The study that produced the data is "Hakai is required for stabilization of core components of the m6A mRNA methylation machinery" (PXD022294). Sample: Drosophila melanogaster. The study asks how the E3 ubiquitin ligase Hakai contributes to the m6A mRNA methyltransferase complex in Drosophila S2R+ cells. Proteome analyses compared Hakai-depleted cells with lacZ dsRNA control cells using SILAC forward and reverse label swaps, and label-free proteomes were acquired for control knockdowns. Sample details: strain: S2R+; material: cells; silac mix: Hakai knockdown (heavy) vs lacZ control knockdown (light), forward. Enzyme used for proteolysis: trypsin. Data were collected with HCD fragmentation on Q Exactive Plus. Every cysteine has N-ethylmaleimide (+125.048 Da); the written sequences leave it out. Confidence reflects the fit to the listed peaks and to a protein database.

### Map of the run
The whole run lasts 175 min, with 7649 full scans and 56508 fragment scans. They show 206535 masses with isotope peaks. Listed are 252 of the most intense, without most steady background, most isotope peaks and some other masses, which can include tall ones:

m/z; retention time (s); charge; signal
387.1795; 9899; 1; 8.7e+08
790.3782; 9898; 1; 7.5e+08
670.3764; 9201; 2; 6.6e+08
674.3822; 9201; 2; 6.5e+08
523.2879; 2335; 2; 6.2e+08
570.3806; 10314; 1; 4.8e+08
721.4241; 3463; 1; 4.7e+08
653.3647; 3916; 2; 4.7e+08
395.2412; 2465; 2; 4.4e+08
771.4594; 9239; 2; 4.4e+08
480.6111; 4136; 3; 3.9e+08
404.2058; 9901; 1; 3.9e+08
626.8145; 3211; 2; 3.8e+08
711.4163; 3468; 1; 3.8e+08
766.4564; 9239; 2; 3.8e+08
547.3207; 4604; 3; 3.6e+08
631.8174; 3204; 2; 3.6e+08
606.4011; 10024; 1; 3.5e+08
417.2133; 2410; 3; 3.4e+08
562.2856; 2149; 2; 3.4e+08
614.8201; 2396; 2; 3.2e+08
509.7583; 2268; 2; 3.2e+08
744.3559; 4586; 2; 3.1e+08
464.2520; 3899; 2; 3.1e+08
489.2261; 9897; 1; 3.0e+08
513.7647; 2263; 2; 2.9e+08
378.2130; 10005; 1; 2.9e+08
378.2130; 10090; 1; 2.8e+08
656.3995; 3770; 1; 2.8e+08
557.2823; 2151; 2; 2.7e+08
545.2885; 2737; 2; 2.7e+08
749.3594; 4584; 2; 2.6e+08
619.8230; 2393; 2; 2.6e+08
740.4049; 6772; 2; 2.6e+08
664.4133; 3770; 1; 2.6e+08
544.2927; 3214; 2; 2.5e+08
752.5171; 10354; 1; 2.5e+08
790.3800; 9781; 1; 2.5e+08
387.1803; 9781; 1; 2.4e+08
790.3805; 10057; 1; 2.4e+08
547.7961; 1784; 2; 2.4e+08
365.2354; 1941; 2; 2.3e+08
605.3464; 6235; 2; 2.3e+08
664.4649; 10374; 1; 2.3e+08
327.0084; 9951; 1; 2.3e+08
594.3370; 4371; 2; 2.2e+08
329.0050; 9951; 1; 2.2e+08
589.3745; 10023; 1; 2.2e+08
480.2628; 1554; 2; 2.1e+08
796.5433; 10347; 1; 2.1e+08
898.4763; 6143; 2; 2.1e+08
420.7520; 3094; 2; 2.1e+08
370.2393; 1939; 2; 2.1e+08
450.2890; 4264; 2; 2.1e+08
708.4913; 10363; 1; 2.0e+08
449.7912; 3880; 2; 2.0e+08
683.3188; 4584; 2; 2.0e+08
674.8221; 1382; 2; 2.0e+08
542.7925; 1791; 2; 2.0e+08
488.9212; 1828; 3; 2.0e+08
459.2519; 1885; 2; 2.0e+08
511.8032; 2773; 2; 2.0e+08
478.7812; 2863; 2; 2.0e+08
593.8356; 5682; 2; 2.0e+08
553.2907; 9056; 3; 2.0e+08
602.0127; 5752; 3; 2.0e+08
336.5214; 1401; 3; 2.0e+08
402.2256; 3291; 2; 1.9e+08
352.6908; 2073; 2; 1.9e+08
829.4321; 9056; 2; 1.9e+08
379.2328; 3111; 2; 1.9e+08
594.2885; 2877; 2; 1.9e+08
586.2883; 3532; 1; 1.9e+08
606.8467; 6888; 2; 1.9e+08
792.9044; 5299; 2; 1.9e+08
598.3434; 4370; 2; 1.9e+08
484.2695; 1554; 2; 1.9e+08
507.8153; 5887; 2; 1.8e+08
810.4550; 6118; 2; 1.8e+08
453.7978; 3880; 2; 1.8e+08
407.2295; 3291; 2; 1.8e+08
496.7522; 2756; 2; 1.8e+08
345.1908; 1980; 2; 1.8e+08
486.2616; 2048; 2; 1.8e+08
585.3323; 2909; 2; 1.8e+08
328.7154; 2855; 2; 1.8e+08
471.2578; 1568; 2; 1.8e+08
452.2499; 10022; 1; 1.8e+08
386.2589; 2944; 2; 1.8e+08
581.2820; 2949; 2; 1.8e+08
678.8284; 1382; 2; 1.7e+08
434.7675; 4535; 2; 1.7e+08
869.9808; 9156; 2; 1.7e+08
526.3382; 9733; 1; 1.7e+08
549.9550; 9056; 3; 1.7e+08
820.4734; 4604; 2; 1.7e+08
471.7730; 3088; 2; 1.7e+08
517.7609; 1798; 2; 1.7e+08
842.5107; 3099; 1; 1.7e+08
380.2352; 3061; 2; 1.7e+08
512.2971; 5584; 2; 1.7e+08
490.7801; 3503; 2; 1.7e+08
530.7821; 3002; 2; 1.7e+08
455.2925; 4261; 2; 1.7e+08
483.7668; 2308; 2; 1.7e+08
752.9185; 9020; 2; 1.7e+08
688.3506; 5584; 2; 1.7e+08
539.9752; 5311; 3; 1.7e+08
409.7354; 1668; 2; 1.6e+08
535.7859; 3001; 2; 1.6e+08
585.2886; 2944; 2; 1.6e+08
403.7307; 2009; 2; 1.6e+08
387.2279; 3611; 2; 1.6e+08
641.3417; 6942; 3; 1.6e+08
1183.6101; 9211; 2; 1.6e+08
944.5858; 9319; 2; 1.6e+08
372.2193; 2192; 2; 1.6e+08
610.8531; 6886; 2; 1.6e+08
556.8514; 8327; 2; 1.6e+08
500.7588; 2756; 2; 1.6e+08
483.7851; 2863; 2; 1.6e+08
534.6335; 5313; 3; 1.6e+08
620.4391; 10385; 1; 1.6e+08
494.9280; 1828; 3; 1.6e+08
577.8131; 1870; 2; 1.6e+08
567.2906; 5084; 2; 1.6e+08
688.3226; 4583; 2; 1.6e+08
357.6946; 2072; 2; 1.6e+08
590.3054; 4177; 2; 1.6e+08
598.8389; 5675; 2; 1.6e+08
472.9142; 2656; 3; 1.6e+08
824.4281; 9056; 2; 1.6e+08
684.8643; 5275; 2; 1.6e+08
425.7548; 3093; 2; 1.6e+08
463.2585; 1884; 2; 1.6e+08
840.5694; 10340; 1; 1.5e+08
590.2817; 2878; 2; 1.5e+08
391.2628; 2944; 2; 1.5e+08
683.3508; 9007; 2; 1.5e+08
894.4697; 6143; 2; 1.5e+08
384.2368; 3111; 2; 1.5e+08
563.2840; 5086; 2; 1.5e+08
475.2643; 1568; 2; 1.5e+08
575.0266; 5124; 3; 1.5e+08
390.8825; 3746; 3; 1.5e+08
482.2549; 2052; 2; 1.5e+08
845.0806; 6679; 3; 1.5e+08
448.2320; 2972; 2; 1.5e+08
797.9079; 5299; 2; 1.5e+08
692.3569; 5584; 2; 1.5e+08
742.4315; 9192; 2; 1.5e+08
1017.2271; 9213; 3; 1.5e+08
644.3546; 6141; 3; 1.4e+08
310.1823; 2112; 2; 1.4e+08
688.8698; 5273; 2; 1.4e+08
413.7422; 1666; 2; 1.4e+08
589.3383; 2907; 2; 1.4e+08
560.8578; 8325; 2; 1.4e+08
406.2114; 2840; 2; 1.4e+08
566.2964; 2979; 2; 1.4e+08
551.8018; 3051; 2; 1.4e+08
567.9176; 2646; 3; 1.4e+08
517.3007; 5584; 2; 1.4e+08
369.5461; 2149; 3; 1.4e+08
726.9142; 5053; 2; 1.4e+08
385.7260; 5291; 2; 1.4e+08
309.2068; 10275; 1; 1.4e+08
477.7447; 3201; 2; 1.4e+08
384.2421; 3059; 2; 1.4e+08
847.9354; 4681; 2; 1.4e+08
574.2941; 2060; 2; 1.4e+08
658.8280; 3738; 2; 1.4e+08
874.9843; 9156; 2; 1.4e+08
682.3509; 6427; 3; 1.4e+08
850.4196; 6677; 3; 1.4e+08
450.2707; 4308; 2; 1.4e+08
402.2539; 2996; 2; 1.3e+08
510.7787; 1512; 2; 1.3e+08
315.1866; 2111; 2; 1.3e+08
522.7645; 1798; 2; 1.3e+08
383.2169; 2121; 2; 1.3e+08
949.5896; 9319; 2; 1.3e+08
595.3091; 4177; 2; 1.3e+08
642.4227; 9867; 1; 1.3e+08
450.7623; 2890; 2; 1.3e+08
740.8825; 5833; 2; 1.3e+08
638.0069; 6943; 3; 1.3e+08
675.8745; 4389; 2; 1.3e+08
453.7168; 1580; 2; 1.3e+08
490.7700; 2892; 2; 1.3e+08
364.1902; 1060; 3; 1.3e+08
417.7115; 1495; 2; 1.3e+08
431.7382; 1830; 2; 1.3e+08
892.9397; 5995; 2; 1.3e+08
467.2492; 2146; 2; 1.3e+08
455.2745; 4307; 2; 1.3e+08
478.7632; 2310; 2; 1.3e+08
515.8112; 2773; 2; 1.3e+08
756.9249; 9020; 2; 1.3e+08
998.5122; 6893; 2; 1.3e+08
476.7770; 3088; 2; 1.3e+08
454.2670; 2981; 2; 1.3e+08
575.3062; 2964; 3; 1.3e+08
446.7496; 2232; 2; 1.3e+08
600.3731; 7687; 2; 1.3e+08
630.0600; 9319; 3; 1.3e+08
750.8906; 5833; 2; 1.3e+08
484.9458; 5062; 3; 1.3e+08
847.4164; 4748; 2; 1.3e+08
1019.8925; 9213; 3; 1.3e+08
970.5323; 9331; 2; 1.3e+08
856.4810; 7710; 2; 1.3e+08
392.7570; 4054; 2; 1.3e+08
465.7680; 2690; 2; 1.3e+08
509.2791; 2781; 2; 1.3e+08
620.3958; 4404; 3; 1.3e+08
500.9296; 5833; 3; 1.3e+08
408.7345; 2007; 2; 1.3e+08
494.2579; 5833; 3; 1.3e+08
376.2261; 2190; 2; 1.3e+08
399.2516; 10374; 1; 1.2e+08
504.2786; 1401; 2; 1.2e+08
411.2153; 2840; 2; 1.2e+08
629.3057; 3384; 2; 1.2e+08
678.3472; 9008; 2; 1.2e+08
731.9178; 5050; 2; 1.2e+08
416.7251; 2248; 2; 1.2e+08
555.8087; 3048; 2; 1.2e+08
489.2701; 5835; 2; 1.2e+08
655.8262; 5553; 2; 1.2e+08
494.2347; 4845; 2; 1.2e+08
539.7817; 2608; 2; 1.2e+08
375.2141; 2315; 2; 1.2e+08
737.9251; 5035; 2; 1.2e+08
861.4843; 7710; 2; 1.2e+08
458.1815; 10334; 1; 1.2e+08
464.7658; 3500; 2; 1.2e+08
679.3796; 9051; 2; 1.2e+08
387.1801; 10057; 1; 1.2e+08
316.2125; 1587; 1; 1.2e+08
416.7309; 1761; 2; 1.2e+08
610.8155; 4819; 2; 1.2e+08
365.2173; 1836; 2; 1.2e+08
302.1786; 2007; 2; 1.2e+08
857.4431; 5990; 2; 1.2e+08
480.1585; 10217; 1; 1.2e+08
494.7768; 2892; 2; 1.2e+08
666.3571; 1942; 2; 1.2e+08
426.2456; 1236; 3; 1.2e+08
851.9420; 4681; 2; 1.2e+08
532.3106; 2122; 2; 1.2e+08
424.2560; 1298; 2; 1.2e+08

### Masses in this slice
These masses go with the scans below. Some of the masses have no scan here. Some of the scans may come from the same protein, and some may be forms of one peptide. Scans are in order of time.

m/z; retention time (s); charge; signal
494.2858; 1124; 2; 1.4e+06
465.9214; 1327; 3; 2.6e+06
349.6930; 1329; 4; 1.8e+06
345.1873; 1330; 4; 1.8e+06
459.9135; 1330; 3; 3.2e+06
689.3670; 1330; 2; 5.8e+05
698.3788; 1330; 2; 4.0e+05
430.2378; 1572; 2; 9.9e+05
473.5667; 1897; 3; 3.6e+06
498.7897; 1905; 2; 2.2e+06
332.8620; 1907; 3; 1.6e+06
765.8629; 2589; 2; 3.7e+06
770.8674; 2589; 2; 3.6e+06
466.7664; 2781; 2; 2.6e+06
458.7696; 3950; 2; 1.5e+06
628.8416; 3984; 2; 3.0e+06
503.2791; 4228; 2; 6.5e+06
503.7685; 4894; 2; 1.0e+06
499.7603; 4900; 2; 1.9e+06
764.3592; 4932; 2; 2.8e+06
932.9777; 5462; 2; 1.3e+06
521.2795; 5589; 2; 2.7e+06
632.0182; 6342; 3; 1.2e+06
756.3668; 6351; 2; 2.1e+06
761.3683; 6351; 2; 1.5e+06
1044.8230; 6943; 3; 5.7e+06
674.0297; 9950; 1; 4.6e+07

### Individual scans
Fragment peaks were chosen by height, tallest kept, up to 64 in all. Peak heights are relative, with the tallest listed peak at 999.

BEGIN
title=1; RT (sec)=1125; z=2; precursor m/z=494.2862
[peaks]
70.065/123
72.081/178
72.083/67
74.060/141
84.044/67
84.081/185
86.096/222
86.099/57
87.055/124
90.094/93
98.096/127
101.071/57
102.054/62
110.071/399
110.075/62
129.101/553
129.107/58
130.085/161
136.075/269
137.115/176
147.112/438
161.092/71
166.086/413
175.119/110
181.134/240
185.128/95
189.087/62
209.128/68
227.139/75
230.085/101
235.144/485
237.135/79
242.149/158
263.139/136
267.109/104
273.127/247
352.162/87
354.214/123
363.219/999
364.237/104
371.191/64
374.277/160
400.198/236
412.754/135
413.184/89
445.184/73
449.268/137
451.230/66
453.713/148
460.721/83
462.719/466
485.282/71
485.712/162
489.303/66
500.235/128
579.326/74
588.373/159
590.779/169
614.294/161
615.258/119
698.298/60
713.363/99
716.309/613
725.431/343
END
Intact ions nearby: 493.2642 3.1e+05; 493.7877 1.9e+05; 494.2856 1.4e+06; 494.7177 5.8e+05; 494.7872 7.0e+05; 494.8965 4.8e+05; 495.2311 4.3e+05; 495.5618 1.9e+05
Assignment: YVHVDVKK, confident
Protein: Ribonucleoprotein RB97D (Rb97D, Q02926)
Identified fragments: 147.112 -> y1 +K, 374.277 -> y3 +VK, 489.303 -> y4 +D, 588.373 -> y5 +V, 725.431 -> y6 +H, 363.219 -> y6 2+, 412.754 -> y7 2+ +V, 263.139 -> b2 +YV, 400.198 -> b3 +H, 614.294 -> b5 +VD, 713.363 -> b6 +V, 129.101 -> y1-H2O, 130.085 -> y1-NH3, 354.214 -> y6-H2O 2+, 235.144 -> a2, 485.282 -> precursor-H2O 2+, 237.135 -> internal VH, 352.162 -> internal HVD, 451.230 -> internal VHVD, 72.081 -> V immonium, 84.081 -> K-NH3 immonium, 110.071 -> H immonium, 136.075 -> Y immonium

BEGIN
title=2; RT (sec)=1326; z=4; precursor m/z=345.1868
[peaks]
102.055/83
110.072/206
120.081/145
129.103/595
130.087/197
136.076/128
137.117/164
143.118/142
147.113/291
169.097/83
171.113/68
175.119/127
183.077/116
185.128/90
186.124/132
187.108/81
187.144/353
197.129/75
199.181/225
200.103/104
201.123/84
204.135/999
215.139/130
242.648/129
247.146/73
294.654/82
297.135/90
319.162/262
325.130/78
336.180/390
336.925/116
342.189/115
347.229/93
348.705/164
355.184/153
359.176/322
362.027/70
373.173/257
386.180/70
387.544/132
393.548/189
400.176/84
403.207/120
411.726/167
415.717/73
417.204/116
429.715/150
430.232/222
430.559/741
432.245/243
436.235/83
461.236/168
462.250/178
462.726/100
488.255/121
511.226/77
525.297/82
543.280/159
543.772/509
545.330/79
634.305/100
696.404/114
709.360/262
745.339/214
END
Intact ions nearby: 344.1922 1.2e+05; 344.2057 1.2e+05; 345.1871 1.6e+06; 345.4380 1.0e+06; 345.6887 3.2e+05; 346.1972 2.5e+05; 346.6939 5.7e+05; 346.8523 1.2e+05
Assignment: AQENRPHIIDGK, confident
Protein: Ribonucleoprotein RB97D (Rb97D, Q02926)
Identified fragments: 147.113 -> y1 +K, 204.135 -> y2 +G, 319.162 -> y3 +D, 432.245 -> y4 +I, 545.330 -> y5 +I, 525.297 -> y9 2+, 393.548 -> y10 3+ +E, 436.235 -> y11 3+ +Q, 200.103 -> b2 +AQ, 417.204 -> b7 2+, 129.103 -> y1-H2O, 130.087 -> y1-NH3, 186.124 -> y2-H2O, 187.108 -> y2-NH3, 183.077 -> b2-NH3, 102.055 -> E immonium, 110.072 -> H immonium

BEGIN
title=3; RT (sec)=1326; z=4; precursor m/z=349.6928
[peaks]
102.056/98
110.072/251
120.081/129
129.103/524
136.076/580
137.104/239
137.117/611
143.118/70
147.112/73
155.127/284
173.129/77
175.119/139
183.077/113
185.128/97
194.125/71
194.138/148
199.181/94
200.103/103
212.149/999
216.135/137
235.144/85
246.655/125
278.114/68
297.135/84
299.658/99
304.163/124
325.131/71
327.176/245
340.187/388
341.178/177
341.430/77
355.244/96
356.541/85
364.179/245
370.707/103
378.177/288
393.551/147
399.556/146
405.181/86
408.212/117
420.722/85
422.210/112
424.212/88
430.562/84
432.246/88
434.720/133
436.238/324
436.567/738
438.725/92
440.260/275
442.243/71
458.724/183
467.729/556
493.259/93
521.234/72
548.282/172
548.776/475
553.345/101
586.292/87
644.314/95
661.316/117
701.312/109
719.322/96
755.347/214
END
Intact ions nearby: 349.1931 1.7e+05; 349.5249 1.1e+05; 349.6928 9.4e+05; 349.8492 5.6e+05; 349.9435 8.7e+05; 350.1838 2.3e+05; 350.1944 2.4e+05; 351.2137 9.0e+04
Compared with scan 2, this peptide measures about 18.02 Da heavier. The peaks in common include scan 2's b2. Shifted by that mass, divided by the ion's charge: scan 2's y10 3+ to 399.556, y11 3+ to 442.243.
Assignment: AQENR[+10.0083]PHIIDGK[+8.0142], confident
Protein: Ribonucleoprotein RB97D (Rb97D, Q02926)
Identified fragments: 155.127 -> y1 +K[+8.0142], 212.149 -> y2 +G, 327.176 -> y3 +D, 440.260 -> y4 +I, 553.345 -> y5 +I, 356.541 -> y9 3+, 399.556 -> y10 3+ +E, 442.243 -> y11 3+ +Q, 200.103 -> b2 +AQ, 422.210 -> b7 2+, 137.117 -> y1-H2O, 194.138 -> y2-H2O, 183.077 -> b2-NH3, 102.056 -> E immonium, 110.072 -> H immonium

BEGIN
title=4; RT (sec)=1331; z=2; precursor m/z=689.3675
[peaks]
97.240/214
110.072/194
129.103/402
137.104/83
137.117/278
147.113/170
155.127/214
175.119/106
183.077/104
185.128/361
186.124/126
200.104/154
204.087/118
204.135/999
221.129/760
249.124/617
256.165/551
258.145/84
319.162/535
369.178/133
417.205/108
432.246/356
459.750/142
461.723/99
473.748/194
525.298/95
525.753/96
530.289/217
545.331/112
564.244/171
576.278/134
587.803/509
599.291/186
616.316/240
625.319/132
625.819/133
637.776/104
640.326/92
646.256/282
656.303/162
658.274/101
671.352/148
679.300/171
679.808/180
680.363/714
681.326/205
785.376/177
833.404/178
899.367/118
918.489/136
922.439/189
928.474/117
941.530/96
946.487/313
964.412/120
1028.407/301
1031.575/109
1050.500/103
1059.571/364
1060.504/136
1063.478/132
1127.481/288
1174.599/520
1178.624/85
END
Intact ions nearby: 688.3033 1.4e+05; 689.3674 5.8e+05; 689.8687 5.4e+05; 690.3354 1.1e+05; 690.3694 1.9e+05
Same neutral mass as scan 2, at another charge and at about the same time. The peaks in common include that scan's b2, b7 2+, y1, y2, y3, y4, y5 and y9 2+.
Assignment: AQENRPHIIDGK, confident
Protein: Ribonucleoprotein RB97D (Rb97D, Q02926)
Identified fragments: 147.113 -> y1 +K, 204.135 -> y2 +G, 319.162 -> y3 +D, 432.246 -> y4 +I, 545.331 -> y5 +I, 525.298 -> y9 2+, 1178.624 -> y10 +E, 200.104 -> b2 +AQ, 599.291 -> b5 +ENR, 833.404 -> b7 +PH, 417.205 -> b7 2+, 946.487 -> b8 +I, 473.748 -> b8 2+, 1059.571 -> b9 +I, 530.289 -> b9 2+, 1174.599 -> b10 +D, 587.803 -> b10 2+, 616.316 -> b11 2+ +G, 129.103 -> y1-H2O, 186.124 -> y2-H2O, 1031.575 -> y9-H2O, 183.077 -> b2-NH3, 928.474 -> b8-H2O, 918.489 -> a8, 680.363 -> precursor-H2O 2+, 110.072 -> H immonium

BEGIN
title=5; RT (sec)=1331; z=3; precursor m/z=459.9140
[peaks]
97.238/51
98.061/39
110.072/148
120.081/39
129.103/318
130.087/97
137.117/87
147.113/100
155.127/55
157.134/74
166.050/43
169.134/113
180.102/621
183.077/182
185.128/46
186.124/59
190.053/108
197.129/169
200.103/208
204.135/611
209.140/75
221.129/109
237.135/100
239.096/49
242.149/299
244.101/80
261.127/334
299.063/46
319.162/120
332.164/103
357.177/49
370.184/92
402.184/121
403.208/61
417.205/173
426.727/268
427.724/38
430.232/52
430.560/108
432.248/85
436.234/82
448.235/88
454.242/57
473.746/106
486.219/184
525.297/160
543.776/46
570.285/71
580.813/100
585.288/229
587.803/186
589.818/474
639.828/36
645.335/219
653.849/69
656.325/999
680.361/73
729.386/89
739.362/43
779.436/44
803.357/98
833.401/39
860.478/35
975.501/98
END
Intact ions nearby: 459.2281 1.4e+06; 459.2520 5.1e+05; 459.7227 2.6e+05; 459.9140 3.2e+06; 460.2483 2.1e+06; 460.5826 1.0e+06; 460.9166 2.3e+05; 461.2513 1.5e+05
Same neutral mass as scan 4, at another charge and at about the same time. The peaks in common include that scan's b7 2+, b8 2+, b10 2+, y1, y2, y3, y4 and y9 2+.
Assignment: AQENRPHIIDGK, confident
Protein: Ribonucleoprotein RB97D (Rb97D, Q02926)
Identified fragments: 147.113 -> y1 +K, 204.135 -> y2 +G, 319.162 -> y3 +D, 432.248 -> y4 +I, 779.436 -> y7 +PHI, 525.297 -> y9 2+ +NR, 589.818 -> y10 2+ +E, 653.849 -> y11 2+ +Q, 436.234 -> y11 3+, 200.103 -> b2 +AQ, 833.401 -> b7, 417.205 -> b7 2+, 473.746 -> b8 2+ +I, 587.803 -> b10 2+ +ID, 129.103 -> y1-H2O, 130.087 -> y1-NH3, 186.124 -> y2-H2O, 580.813 -> y10-H2O 2+, 645.335 -> y11-NH3 2+, 183.077 -> b2-NH3, 454.242 -> precursor-NH3 3+, 110.072 -> H immonium

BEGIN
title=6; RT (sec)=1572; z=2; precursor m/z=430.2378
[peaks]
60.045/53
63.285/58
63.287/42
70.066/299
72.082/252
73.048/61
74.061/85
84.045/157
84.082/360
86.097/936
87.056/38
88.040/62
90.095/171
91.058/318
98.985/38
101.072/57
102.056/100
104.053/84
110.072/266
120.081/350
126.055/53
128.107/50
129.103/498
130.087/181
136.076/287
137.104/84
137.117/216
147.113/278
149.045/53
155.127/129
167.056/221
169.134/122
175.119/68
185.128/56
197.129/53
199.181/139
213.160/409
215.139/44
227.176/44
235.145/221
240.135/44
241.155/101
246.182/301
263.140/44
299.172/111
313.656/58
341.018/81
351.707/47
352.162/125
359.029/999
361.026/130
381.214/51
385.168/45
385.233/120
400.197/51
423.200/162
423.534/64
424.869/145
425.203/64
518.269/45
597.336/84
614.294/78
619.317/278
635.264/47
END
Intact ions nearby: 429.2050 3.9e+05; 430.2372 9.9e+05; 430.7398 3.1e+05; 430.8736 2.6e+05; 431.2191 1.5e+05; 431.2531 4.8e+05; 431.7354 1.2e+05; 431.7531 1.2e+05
Compared with scan 1, this peptide measures about 128.10 Da lighter. Recurring here: scan 1's b2, b3, b5 and y1. Shifted by that mass, divided by the ion's charge: that scan's y3 to 246.182 (y2 here), y6 to 597.336 (y5 here), y6 2+ to 299.172 (y5 2+ here).
Assignment: YVHVDVK, fairly confident
Protein: Ribonucleoprotein RB97D (Rb97D, Q02926)
Identified fragments: 147.113 -> y1 +K, 246.182 -> y2 +V, 597.336 -> y5 +HVD, 299.172 -> y5 2+, 263.140 -> b2 +YV, 400.197 -> b3 +H, 614.294 -> b5 +VD, 129.103 -> y1-H2O, 130.087 -> y1-NH3, 235.145 -> a2, 352.162 -> internal HVD, 72.082 -> V immonium, 84.082 -> K-NH3 immonium, 88.040 -> D immonium, 110.072 -> H immonium, 136.076 -> Y immonium

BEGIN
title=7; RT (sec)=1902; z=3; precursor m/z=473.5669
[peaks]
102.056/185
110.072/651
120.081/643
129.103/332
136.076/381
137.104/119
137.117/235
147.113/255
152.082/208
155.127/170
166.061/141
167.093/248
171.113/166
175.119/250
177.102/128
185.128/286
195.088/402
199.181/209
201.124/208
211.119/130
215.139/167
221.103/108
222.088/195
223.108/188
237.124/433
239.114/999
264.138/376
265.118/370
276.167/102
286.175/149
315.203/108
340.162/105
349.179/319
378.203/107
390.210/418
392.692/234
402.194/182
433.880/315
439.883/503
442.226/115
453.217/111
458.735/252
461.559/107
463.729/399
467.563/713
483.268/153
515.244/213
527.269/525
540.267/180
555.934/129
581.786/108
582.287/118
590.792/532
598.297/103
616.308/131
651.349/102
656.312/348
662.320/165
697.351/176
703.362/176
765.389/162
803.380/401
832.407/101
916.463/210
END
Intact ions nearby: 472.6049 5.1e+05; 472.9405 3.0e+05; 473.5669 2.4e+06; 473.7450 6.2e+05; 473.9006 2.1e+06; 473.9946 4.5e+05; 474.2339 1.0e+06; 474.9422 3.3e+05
Assignment: THTYLFEHNTR, confident
Protein: LD35051p (Dmel\CG31637, Q9VMC3)
Identified fragments: 175.119 -> y1 +R, 276.167 -> y2 +T, 390.210 -> y3 +N, 527.269 -> y4 +H, 264.138 -> y4 2+, 656.312 -> y5 +E, 803.380 -> y6 +F, 402.194 -> y6 2+, 916.463 -> y7 +L, 458.735 -> y7 2+, 540.267 -> y8 2+ +Y, 590.792 -> y9 2+ +T, 439.883 -> y10 3+ +H, 239.114 -> b2 +TH, 340.162 -> b3 +T, 616.308 -> b5 +YL, 515.244 -> b8 2+ +FEH, 581.786 -> y9-H2O 2+, 221.103 -> b2-H2O, 598.297 -> b5-H2O, 211.119 -> a2, 467.563 -> precursor-H2O 3+, 237.124 -> internal TY-CO, 265.118 -> internal TY, 378.203 -> internal TYL, 102.056 -> E immonium, 110.072 -> H immonium, 120.081 -> F immonium, 136.076 -> Y immonium, 582.287 -> y9-H2O 2+ isotope

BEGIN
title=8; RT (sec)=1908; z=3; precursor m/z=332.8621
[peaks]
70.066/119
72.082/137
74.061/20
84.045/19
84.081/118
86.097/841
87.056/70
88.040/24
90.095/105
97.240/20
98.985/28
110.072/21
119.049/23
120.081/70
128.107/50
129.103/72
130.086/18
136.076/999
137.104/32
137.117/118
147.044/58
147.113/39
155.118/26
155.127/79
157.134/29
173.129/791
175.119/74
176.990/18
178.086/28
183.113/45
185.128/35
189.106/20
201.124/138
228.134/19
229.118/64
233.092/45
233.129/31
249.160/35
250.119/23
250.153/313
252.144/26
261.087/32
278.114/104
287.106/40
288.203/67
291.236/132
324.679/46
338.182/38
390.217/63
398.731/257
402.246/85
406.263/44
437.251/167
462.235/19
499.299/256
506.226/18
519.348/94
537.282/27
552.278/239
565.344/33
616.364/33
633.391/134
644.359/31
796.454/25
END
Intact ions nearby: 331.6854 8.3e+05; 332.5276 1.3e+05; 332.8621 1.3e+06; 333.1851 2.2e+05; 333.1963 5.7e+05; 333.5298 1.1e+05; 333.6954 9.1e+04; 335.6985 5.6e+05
Assignment: SIYNLDK[+8.0142]K[+8.0142], confident
Protein: Ribonucleoprotein RB97D (Rb97D, Q02926)
Identified fragments: 155.127 -> y1 +K[+8.0142], 291.236 -> y2 +K[+8.0142], 406.263 -> y3 +D, 519.348 -> y4 +L, 633.391 -> y5 +N, 796.454 -> y6 +Y, 398.731 -> y6 2+, 201.124 -> b2 +SI, 137.117 -> y1-H2O, 616.364 -> y5-NH3, 390.217 -> y6-NH3 2+, 183.113 -> b2-H2O, 173.129 -> a2, 228.134 -> internal NL, 229.118 -> internal LD, 250.119 -> internal YN-CO, 252.144 -> internal DK[+8.0142], 278.114 -> internal YN, 506.226 -> internal YNLD, 86.097 -> L/I immonium, 87.056 -> N immonium, 88.040 -> D immonium, 136.076 -> Y immonium

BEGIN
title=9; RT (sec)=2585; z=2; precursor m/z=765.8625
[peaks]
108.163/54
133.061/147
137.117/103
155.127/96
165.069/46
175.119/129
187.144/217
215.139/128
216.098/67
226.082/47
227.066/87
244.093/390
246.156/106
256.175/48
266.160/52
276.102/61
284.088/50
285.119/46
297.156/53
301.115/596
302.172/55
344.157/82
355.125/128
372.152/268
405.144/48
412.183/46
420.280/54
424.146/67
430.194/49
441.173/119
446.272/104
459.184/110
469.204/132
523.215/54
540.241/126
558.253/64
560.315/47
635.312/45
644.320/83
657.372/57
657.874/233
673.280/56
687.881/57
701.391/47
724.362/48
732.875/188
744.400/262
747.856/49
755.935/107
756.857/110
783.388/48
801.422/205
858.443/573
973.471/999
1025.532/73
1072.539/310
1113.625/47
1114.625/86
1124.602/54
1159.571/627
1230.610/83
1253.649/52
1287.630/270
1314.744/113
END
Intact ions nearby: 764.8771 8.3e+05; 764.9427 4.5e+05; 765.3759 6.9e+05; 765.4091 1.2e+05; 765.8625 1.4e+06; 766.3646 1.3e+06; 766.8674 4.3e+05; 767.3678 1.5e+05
Assignment: DQGASVDGGPSNSLAR, confident
Protein: LD35051p (Dmel\CG31637, Q9VMC3)
Identified fragments: 175.119 -> y1 +R, 246.156 -> y2 +A, 446.272 -> y4 +SL, 560.315 -> y5 +N, 744.400 -> y7 +PS, 801.422 -> y8 +G, 858.443 -> y9 +G, 973.471 -> y10 +D, 1072.539 -> y11 +V, 1159.571 -> y12 +S, 1230.610 -> y13 +A, 1287.630 -> y14 +G, 644.320 -> y14 2+, 244.093 -> b2 +DQ, 301.115 -> b3 +G, 372.152 -> b4 +A, 459.184 -> b5 +S, 558.253 -> b6 +V, 673.280 -> b7 +D, 635.312 -> y14-H2O 2+, 226.082 -> b2-H2O, 227.066 -> b2-NH3, 284.088 -> b3-NH3, 355.125 -> b4-NH3, 441.173 -> b5-H2O, 540.241 -> b6-H2O, 216.098 -> a2, 344.157 -> a4, 756.857 -> precursor-H2O 2+

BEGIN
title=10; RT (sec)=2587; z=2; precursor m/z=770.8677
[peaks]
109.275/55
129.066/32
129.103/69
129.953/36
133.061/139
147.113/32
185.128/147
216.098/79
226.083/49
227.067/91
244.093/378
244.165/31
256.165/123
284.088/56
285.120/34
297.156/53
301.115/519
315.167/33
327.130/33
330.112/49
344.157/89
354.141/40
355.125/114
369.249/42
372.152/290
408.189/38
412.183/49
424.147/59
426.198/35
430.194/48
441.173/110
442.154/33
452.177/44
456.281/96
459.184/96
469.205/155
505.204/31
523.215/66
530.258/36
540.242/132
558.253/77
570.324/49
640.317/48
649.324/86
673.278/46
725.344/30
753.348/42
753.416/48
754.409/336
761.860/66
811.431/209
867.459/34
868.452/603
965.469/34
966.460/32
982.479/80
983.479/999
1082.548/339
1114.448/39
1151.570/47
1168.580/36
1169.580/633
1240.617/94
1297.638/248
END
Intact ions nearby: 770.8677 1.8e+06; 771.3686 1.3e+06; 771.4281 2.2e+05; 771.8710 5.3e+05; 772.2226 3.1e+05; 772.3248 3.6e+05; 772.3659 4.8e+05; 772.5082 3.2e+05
Compared with scan 9, the neutral mass is about 10.01 Da heavier. Recurring here: scan 9's b2, b3, b4, b5, b6 and b7. Shifted by that mass: scan 9's y1 to 185.128, y2 to 256.165, y4 to 456.281, y5 to 570.324, y7 to 754.409.
Assignment: DQGASVDGGPSNSLAR[+10.0083], confident
Protein: LD35051p (Dmel\CG31637, Q9VMC3)
Identified fragments: 185.128 -> y1 +R[+10.0083], 256.165 -> y2 +A, 369.249 -> y3 +L, 456.281 -> y4 +S, 570.324 -> y5 +N, 754.409 -> y7 +PS, 811.431 -> y8 +G, 868.452 -> y9 +G, 983.479 -> y10 +D, 1082.548 -> y11 +V, 1169.580 -> y12 +S, 1240.617 -> y13 +A, 1297.638 -> y14 +G, 649.324 -> y14 2+, 244.093 -> b2 +DQ, 301.115 -> b3 +G, 372.152 -> b4 +A, 459.184 -> b5 +S, 558.253 -> b6 +V, 673.278 -> b7 +D, 965.469 -> y10-H2O, 966.460 -> y10-NH3, 1151.570 -> y12-H2O, 226.083 -> b2-H2O, 227.067 -> b2-NH3, 284.088 -> b3-NH3, 354.141 -> b4-H2O, 355.125 -> b4-NH3, 441.173 -> b5-H2O, 442.154 -> b5-NH3, 540.242 -> b6-H2O, 216.098 -> a2, 344.157 -> a4, 530.258 -> a6, 761.860 -> precursor-H2O 2+, 129.066 -> internal GA, 297.156 -> internal NSL-H2O, 315.167 -> internal NSL, 327.130 -> internal DGGP

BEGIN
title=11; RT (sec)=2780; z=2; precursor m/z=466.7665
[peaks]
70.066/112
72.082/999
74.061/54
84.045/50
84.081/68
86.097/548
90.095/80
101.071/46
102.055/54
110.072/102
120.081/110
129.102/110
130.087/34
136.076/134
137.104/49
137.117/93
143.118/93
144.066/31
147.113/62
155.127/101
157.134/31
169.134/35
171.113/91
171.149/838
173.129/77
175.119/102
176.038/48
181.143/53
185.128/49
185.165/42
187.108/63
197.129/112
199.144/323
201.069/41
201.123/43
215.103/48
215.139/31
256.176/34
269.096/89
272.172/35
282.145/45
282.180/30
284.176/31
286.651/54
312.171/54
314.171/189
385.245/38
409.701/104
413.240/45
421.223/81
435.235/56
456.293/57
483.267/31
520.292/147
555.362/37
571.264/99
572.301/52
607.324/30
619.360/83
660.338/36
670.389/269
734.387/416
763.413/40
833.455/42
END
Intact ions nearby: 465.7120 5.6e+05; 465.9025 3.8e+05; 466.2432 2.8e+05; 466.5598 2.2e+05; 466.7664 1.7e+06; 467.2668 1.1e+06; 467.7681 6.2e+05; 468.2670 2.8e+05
Assignment: VVDVVVM[+15.9949]R, confident
Protein: Ribonucleoprotein RB97D (Rb97D, Q02926)
Identified fragments: 175.119 -> y1 +R, 421.223 -> y3 +VM[+15.9949], 520.292 -> y4 +V, 619.360 -> y5 +V, 734.387 -> y6 +D, 833.455 -> y7 +V, 199.144 -> b2 +VV, 314.171 -> b3 +D, 413.240 -> b4 +V, 456.293 -> y4-CH4SO, 555.362 -> y5-CH4SO, 670.389 -> y6-CH4SO, 171.149 -> a2, 385.245 -> a4, 187.108 -> internal VD-CO, 215.103 -> internal VD, 72.082 -> V immonium

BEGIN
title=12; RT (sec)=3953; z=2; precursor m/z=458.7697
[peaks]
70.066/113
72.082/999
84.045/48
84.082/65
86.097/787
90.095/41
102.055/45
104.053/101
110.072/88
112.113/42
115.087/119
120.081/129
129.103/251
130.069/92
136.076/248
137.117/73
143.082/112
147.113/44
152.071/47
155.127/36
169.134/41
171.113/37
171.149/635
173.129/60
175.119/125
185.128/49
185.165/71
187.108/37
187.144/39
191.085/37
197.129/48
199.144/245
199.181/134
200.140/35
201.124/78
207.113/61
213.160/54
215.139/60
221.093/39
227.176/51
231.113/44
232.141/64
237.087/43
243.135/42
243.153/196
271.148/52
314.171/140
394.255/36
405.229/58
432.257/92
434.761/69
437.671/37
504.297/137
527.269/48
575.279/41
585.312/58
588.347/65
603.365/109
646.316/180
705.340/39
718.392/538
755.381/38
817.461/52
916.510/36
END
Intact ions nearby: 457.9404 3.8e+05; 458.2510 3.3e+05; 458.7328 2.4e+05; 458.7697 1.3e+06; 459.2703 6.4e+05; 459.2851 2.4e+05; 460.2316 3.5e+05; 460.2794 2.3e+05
Relative to scan 11, this peptide measures about 15.99 Da lighter. The peaks in common include scan 11's b2, b3 and y1. Shifted by that mass: scan 11's y3 to 405.229, y4 to 504.297, y5 to 603.365, y6 to 718.392, y7 to 817.461.
Assignment: VVDVVVMR, confident
Protein: Ribonucleoprotein RB97D (Rb97D, Q02926)
Identified fragments: 175.119 -> y1 +R, 405.229 -> y3 +VM, 504.297 -> y4 +V, 603.365 -> y5 +V, 718.392 -> y6 +D, 817.461 -> y7 +V, 199.144 -> b2 +VV, 314.171 -> b3 +D, 171.149 -> a2, 72.082 -> V immonium, 104.053 -> M immonium

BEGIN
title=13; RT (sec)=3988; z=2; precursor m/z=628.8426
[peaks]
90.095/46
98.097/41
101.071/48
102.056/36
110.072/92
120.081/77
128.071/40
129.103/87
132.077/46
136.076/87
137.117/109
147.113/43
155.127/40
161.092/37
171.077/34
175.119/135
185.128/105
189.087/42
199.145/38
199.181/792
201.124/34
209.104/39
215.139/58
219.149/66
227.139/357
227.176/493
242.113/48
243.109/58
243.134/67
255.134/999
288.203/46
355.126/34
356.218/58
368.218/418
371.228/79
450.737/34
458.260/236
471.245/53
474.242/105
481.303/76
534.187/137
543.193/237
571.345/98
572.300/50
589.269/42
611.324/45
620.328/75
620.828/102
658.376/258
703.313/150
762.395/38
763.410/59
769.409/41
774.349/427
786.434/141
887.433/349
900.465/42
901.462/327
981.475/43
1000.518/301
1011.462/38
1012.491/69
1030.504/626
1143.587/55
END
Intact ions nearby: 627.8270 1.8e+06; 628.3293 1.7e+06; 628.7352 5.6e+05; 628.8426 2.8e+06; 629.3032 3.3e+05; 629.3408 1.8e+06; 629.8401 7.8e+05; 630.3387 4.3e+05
Assignment: LLEDQSLSSVR[+10.0083], confident
Protein: LD35051p (Dmel\CG31637, Q9VMC3)
Identified fragments: 185.128 -> y1 +R[+10.0083], 371.228 -> y3 +SV, 458.260 -> y4 +S, 571.345 -> y5 +L, 658.376 -> y6 +S, 786.434 -> y7 +Q, 901.462 -> y8 +D, 1030.504 -> y9 +E, 1143.587 -> y10 +L, 572.300 -> y10 2+, 227.176 -> b2 +LL, 356.218 -> b3 +E, 471.245 -> b4 +D, 769.409 -> y7-NH3, 1012.491 -> y9-H2O, 199.181 -> a2, 620.328 -> precursor-NH3 2+, 101.071 -> Q immonium, 102.056 -> E immonium, 620.828 -> precursor-NH3 2+ isotope

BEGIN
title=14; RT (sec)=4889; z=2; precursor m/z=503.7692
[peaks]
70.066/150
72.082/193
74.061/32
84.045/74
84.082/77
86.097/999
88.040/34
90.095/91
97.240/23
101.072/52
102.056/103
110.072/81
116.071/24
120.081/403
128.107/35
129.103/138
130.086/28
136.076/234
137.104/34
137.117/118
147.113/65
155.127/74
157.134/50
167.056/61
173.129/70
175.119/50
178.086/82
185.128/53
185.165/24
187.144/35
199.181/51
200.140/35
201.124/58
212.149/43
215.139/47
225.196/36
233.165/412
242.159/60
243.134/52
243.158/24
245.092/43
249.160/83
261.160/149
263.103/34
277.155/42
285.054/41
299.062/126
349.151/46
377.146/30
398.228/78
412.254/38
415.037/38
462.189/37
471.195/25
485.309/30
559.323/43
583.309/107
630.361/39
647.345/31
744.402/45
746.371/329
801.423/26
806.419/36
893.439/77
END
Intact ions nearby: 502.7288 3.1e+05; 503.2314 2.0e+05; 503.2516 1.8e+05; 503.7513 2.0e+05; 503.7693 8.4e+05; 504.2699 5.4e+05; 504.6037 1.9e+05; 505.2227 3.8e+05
Assignment: LFYGQWGK[+8.0142], confident
Protein: Ribonucleoprotein RB97D (Rb97D, Q02926)
Identified fragments: 155.127 -> y1 +K[+8.0142], 212.149 -> y2 +G, 398.228 -> y3 +W, 583.309 -> y5 +GQ, 746.371 -> y6 +Y, 893.439 -> y7 +F, 261.160 -> b2 +LF, 137.117 -> y1-H2O, 233.165 -> a2, 349.151 -> internal YGQ, 84.045 -> Q-NH3 immonium, 86.097 -> L/I immonium, 101.072 -> Q immonium, 120.081 -> F immonium, 136.076 -> Y immonium

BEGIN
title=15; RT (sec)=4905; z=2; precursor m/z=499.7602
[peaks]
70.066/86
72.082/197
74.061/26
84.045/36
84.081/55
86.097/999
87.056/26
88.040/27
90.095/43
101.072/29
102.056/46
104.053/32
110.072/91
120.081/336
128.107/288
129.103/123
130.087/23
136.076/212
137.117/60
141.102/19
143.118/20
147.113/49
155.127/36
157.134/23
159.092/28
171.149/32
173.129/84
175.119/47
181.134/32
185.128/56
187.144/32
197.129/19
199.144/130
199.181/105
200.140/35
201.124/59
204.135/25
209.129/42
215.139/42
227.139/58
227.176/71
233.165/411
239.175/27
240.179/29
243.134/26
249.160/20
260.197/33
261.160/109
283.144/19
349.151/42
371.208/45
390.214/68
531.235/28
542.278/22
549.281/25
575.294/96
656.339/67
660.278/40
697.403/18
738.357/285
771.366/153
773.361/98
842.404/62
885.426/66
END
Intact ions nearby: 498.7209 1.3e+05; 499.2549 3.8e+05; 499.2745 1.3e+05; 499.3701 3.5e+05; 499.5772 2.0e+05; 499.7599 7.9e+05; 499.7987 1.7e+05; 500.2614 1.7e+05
Compared with scan 14, this peptide measures about 8.02 Da lighter. Shared peaks include that scan's b2. Moved by the same mass: scan 14's y1 to 147.113, y2 to 204.135, y3 to 390.214, y5 to 575.294, y6 to 738.357.
Assignment: LFYGQWGK, fairly confident
Protein: Ribonucleoprotein RB97D (Rb97D, Q02926)
Identified fragments: 147.113 -> y1 +K, 204.135 -> y2 +G, 390.214 -> y3 +W, 575.294 -> y5 +GQ, 738.357 -> y6 +Y, 885.426 -> y7 +F, 261.160 -> b2 +LF, 129.103 -> y1-H2O, 130.087 -> y1-NH3, 233.165 -> a2, 349.151 -> internal YGQ, 84.045 -> Q-NH3 immonium, 84.081 -> K-NH3 immonium, 86.097 -> L/I immonium, 101.072 -> Q immonium, 120.081 -> F immonium, 136.076 -> Y immonium, 159.092 -> W immonium

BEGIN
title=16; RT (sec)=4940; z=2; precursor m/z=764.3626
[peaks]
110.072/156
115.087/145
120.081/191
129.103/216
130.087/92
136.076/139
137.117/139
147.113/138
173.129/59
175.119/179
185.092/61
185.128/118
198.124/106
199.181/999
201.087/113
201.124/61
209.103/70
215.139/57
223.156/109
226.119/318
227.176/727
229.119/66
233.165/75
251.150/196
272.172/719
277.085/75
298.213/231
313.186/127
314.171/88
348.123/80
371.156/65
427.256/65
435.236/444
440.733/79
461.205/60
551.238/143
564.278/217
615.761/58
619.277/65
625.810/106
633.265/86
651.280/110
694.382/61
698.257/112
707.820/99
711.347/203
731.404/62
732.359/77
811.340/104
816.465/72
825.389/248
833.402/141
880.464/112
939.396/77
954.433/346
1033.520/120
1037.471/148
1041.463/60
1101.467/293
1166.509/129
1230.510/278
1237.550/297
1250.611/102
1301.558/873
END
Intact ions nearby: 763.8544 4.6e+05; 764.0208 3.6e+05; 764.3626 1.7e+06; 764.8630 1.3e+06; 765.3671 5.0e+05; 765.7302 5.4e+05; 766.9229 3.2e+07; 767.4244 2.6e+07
Assignment: ILAEM[+15.9949]ENFEYPR, confident
Protein: LD35051p (Dmel\CG31637, Q9VMC3)
Identified fragments: 175.119 -> y1 +R, 272.172 -> y2 +P, 435.236 -> y3 +Y, 564.278 -> y4 +E, 711.347 -> y5 +F, 825.389 -> y6 +N, 954.433 -> y7 +E, 1101.467 -> y8 +M[+15.9949], 551.238 -> y8 2+, 1230.510 -> y9 +E, 615.761 -> y9 2+, 1301.558 -> y10 +A, 651.280 -> y10 2+, 707.820 -> y11 2+ +L, 227.176 -> b2 +IL, 298.213 -> b3 +A, 427.256 -> b4 +E, 1037.471 -> y8-CH4SO, 1166.509 -> y9-CH4SO, 1237.550 -> y10-CH4SO, 619.277 -> y10-CH4SO 2+, 199.181 -> a2, 732.359 -> precursor-CH4SO 2+, 185.128 -> internal LA, 201.087 -> internal AE, 277.085 -> internal EM[+15.9949], 314.171 -> internal LAE, 348.123 -> internal AEM[+15.9949], 461.205 -> internal LAEM[+15.9949], 120.081 -> F immonium, 136.076 -> Y immonium

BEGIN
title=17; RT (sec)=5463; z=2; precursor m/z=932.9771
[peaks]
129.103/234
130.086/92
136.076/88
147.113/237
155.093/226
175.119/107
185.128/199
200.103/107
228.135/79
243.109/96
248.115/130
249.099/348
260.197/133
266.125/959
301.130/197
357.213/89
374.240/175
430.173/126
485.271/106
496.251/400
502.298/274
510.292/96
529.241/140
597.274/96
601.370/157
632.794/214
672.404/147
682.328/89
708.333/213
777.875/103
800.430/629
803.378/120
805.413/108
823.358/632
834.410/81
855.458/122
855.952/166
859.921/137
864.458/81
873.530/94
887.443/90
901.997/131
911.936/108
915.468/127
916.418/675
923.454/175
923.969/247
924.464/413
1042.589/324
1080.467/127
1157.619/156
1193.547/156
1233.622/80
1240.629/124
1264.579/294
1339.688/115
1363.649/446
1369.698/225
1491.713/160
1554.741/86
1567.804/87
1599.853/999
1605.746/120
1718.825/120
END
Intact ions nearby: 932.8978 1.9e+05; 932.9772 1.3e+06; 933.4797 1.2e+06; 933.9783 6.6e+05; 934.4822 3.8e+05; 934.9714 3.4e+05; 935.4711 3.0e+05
Assignment: [-17.0265]-QIRDPDDQELAVQNLK, confident
Protein: LD35051p (Dmel\CG31637, Q9VMC3)
Identified fragments: 147.113 -> y1 +K, 260.197 -> y2 +L, 374.240 -> y3 +N, 502.298 -> y4 +Q, 601.370 -> y5 +V, 672.404 -> y6 +A, 1042.589 -> y9 +QEL, 1157.619 -> y10 +D, 1369.698 -> y12 +PD, 496.251 -> b4, 708.333 -> b6 +PD, 823.358 -> b7 +D, 1080.467 -> b9 +QE, 1193.547 -> b10 +L, 597.274 -> b10 2+, 1264.579 -> b11 +A, 632.794 -> b11 2+, 1363.649 -> b12 +V, 682.328 -> b12 2+, 1491.713 -> b13 +Q, 1605.746 -> b14 +N, 803.378 -> b14 2+, 1718.825 -> b15 +L, 859.921 -> b15 2+, 129.103 -> y1-H2O, 130.086 -> y1-NH3, 357.213 -> y3-NH3, 485.271 -> y4-NH3, 923.969 -> precursor-H2O 2+, 924.464 -> precursor-NH3 2+, 185.128 -> internal LA, 228.135 -> internal VQ, 243.109 -> internal QN

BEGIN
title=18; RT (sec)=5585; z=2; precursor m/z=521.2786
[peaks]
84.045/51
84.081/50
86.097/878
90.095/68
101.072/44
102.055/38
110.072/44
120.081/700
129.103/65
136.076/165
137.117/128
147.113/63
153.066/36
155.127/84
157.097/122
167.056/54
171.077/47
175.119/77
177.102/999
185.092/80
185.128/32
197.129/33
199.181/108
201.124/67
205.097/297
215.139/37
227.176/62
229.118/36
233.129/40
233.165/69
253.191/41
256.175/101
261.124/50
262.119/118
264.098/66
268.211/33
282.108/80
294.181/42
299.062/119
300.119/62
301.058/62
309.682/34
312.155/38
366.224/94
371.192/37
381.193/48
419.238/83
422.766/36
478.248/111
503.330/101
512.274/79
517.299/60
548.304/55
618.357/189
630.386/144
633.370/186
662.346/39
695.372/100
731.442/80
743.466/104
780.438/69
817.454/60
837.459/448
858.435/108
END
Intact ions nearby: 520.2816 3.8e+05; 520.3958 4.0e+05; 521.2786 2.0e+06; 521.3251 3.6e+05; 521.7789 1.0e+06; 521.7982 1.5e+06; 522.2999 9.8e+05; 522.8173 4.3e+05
Assignment: GFGFITYTK[+8.0142], confident
Protein: Ribonucleoprotein RB97D (Rb97D, Q02926)
Identified fragments: 155.127 -> y1 +K[+8.0142], 256.175 -> y2 +T, 419.238 -> y3 +Y, 633.370 -> y5 +IT, 780.438 -> y6 +F, 837.459 -> y7 +G, 205.097 -> b2 +GF, 262.119 -> b3 +G, 137.117 -> y1-H2O, 177.102 -> a2, 512.274 -> precursor-H2O 2+, 197.129 -> internal IT-H2O, 215.139 -> internal IT, 86.097 -> L/I immonium, 120.081 -> F immonium, 136.076 -> Y immonium

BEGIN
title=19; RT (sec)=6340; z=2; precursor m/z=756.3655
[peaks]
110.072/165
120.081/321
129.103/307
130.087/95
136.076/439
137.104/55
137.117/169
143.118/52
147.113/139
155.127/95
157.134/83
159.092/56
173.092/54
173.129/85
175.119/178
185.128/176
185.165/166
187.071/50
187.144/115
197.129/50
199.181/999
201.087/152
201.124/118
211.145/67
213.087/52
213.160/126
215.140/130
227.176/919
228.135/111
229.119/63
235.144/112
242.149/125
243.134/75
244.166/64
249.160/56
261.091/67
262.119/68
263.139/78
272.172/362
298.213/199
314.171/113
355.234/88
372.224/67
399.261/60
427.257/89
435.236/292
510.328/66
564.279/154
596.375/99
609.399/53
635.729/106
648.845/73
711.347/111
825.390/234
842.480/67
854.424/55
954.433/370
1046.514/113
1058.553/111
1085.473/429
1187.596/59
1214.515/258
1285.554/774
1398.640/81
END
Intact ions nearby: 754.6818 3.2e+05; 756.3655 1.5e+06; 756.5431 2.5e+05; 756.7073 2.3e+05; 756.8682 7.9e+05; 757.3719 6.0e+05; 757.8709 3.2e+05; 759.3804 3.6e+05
Relative to scan 16, the neutral mass is about 15.99 Da lighter. The peaks in common include scan 16's b4, y1, y2, y3, y4, y5, y6 and y7. Shifted by that mass: scan 16's y8 to 1085.473, y9 to 1214.515, y10 to 1285.554.
Assignment: ILAEMENFEYPR, confident
Protein: LD35051p (Dmel\CG31637, Q9VMC3)
Identified fragments: 175.119 -> y1 +R, 272.172 -> y2 +P, 435.236 -> y3 +Y, 564.279 -> y4 +E, 711.347 -> y5 +F, 825.390 -> y6 +N, 954.433 -> y7 +E, 1085.473 -> y8 +M, 1214.515 -> y9 +E, 1285.554 -> y10 +A, 1398.640 -> y11 +L, 227.176 -> b2 +IL, 298.213 -> b3 +A, 427.257 -> b4 +E, 199.181 -> a2, 399.261 -> a4, 157.134 -> internal LA-CO, 173.092 -> internal AE-CO, 185.128 -> internal LA, 201.087 -> internal AE, 261.091 -> internal EM, 262.119 -> internal NF, 314.171 -> internal LAE, 120.081 -> F immonium, 136.076 -> Y immonium

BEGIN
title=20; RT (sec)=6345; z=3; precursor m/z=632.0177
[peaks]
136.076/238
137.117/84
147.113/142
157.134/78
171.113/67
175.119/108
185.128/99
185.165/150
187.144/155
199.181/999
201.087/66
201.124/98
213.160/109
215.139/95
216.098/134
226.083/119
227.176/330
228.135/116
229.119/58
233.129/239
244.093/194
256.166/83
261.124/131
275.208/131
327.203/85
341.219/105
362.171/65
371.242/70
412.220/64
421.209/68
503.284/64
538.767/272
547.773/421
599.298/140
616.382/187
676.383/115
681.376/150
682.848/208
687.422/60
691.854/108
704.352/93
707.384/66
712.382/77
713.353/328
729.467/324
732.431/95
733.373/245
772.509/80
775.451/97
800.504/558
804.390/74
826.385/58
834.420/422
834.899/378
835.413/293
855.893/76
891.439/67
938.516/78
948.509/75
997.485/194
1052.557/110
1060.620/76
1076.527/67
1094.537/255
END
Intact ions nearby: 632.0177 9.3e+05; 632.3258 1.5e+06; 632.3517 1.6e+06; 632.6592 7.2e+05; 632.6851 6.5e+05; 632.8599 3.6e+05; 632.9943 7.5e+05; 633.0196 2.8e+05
Assignment: KLFIGGLAPYTTEENLK, confident
Protein: Ribonucleoprotein RB97D (Rb97D, Q02926)
Identified fragments: 147.113 -> y1 +K, 503.284 -> y4 +ENL, 733.373 -> y6 +TE, 834.420 -> y7 +T, 997.485 -> y8 +Y, 1094.537 -> y9 +P, 547.773 -> y9 2+, 616.382 -> b6, 729.467 -> b7 +L, 800.504 -> b8 +A, 1060.620 -> b10 +PY, 1076.527 -> y9-H2O, 538.767 -> y9-H2O 2+, 371.242 -> b3-H2O, 772.509 -> a8, 228.135 -> internal IGG, 341.219 -> internal IGGL, 362.171 -> internal PYT, 136.076 -> Y immonium

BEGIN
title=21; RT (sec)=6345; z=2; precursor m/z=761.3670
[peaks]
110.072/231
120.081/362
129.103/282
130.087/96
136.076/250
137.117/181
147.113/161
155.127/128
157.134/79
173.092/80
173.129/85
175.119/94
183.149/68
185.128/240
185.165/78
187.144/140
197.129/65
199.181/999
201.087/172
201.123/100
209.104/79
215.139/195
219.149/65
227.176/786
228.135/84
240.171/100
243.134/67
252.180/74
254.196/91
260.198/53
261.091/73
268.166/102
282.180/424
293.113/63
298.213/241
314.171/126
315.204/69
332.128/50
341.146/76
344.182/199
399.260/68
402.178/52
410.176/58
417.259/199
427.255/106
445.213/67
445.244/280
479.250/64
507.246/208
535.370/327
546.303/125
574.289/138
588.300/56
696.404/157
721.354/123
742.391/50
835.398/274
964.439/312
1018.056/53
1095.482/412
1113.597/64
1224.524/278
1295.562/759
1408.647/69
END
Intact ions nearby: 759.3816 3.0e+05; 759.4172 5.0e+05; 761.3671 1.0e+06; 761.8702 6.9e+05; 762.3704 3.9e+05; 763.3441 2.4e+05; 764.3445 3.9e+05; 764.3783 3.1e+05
Relative to scan 19, the neutral mass is about 10.00 Da heavier. Shared peaks include scan 19's b2, b3 and b4. Shifted by that mass: that scan's y1 to 185.128, y2 to 282.180, y3 to 445.244, y4 to 574.289, y5 to 721.354.
Assignment: ILAEMENFEYPR[+10.0083], confident
Protein: LD35051p (Dmel\CG31637, Q9VMC3)
Identified fragments: 185.128 -> y1 +R[+10.0083], 282.180 -> y2 +P, 445.244 -> y3 +Y, 574.289 -> y4 +E, 721.354 -> y5 +F, 835.398 -> y6 +N, 964.439 -> y7 +E, 1095.482 -> y8 +M, 1224.524 -> y9 +E, 1295.562 -> y10 +A, 1408.647 -> y11 +L, 227.176 -> b2 +IL, 298.213 -> b3 +A, 427.255 -> b4 +E, 199.181 -> a2, 399.260 -> a4, 173.092 -> internal AE-CO, 201.087 -> internal AE, 261.091 -> internal EM, 293.113 -> internal EY, 314.171 -> internal LAE, 332.128 -> internal AEM, 445.213 -> internal LAEM, 120.081 -> F immonium, 136.076 -> Y immonium

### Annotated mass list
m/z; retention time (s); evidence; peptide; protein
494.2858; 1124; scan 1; YVHVDVKK; Rb97D
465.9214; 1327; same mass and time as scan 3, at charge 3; AQENR[+10.0083]PHIIDGK[+8.0142]; Rb97D
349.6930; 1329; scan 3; AQENR[+10.0083]PHIIDGK[+8.0142]; Rb97D
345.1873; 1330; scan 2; AQENRPHIIDGK; Rb97D
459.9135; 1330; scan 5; AQENRPHIIDGK; Rb97D
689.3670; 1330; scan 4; AQENRPHIIDGK; Rb97D
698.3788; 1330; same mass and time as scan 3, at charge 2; AQENR[+10.0083]PHIIDGK[+8.0142]; Rb97D
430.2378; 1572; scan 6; YVHVDVK; Rb97D
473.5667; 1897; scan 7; THTYLFEHNTR; LD35051p (Q9VMC3)
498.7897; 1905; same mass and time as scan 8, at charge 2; SIYNLDK[+8.0142]K[+8.0142]; Rb97D
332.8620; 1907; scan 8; SIYNLDK[+8.0142]K[+8.0142]; Rb97D
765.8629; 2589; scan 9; DQGASVDGGPSNSLAR; LD35051p (Q9VMC3)
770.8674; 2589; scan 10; DQGASVDGGPSNSLAR[+10.0083]; LD35051p (Q9VMC3)
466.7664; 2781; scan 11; VVDVVVM[+15.9949]R; Rb97D
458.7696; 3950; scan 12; VVDVVVMR; Rb97D
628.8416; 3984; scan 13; LLEDQSLSSVR[+10.0083]; LD35051p (Q9VMC3)
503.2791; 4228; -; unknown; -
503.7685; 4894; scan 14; LFYGQWGK[+8.0142]; Rb97D
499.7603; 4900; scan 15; LFYGQWGK; Rb97D
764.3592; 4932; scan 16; ILAEM[+15.9949]ENFEYPR; LD35051p (Q9VMC3)
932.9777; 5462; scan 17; [-17.0265]-QIRDPDDQELAVQNLK; LD35051p (Q9VMC3)
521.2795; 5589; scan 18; GFGFITYTK[+8.0142]; Rb97D
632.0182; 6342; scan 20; KLFIGGLAPYTTEENLK; Rb97D
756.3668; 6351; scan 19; ILAEMENFEYPR; LD35051p (Q9VMC3)
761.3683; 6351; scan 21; ILAEMENFEYPR[+10.0083]; LD35051p (Q9VMC3)
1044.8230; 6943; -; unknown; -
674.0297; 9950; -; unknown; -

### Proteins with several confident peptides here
- Scans 1, 2, 3, 4, 5, 6, 8, 11, 12, 14, 15, 18 and 20: 8 peptides of Ribonucleoprotein RB97D (Rb97D, Q02926). These scans cover residues 33-65, 74-82, 89-100 and 190-205 of its 471 residues.
- Scans 7, 9, 10, 13, 16, 17, 19 and 21: 5 peptides of LD35051p (Dmel\CG31637, Q9VMC3). These scans cover residues 100-115, 155-166, 223-238, 257-267 and 310-320 of its 486 residues.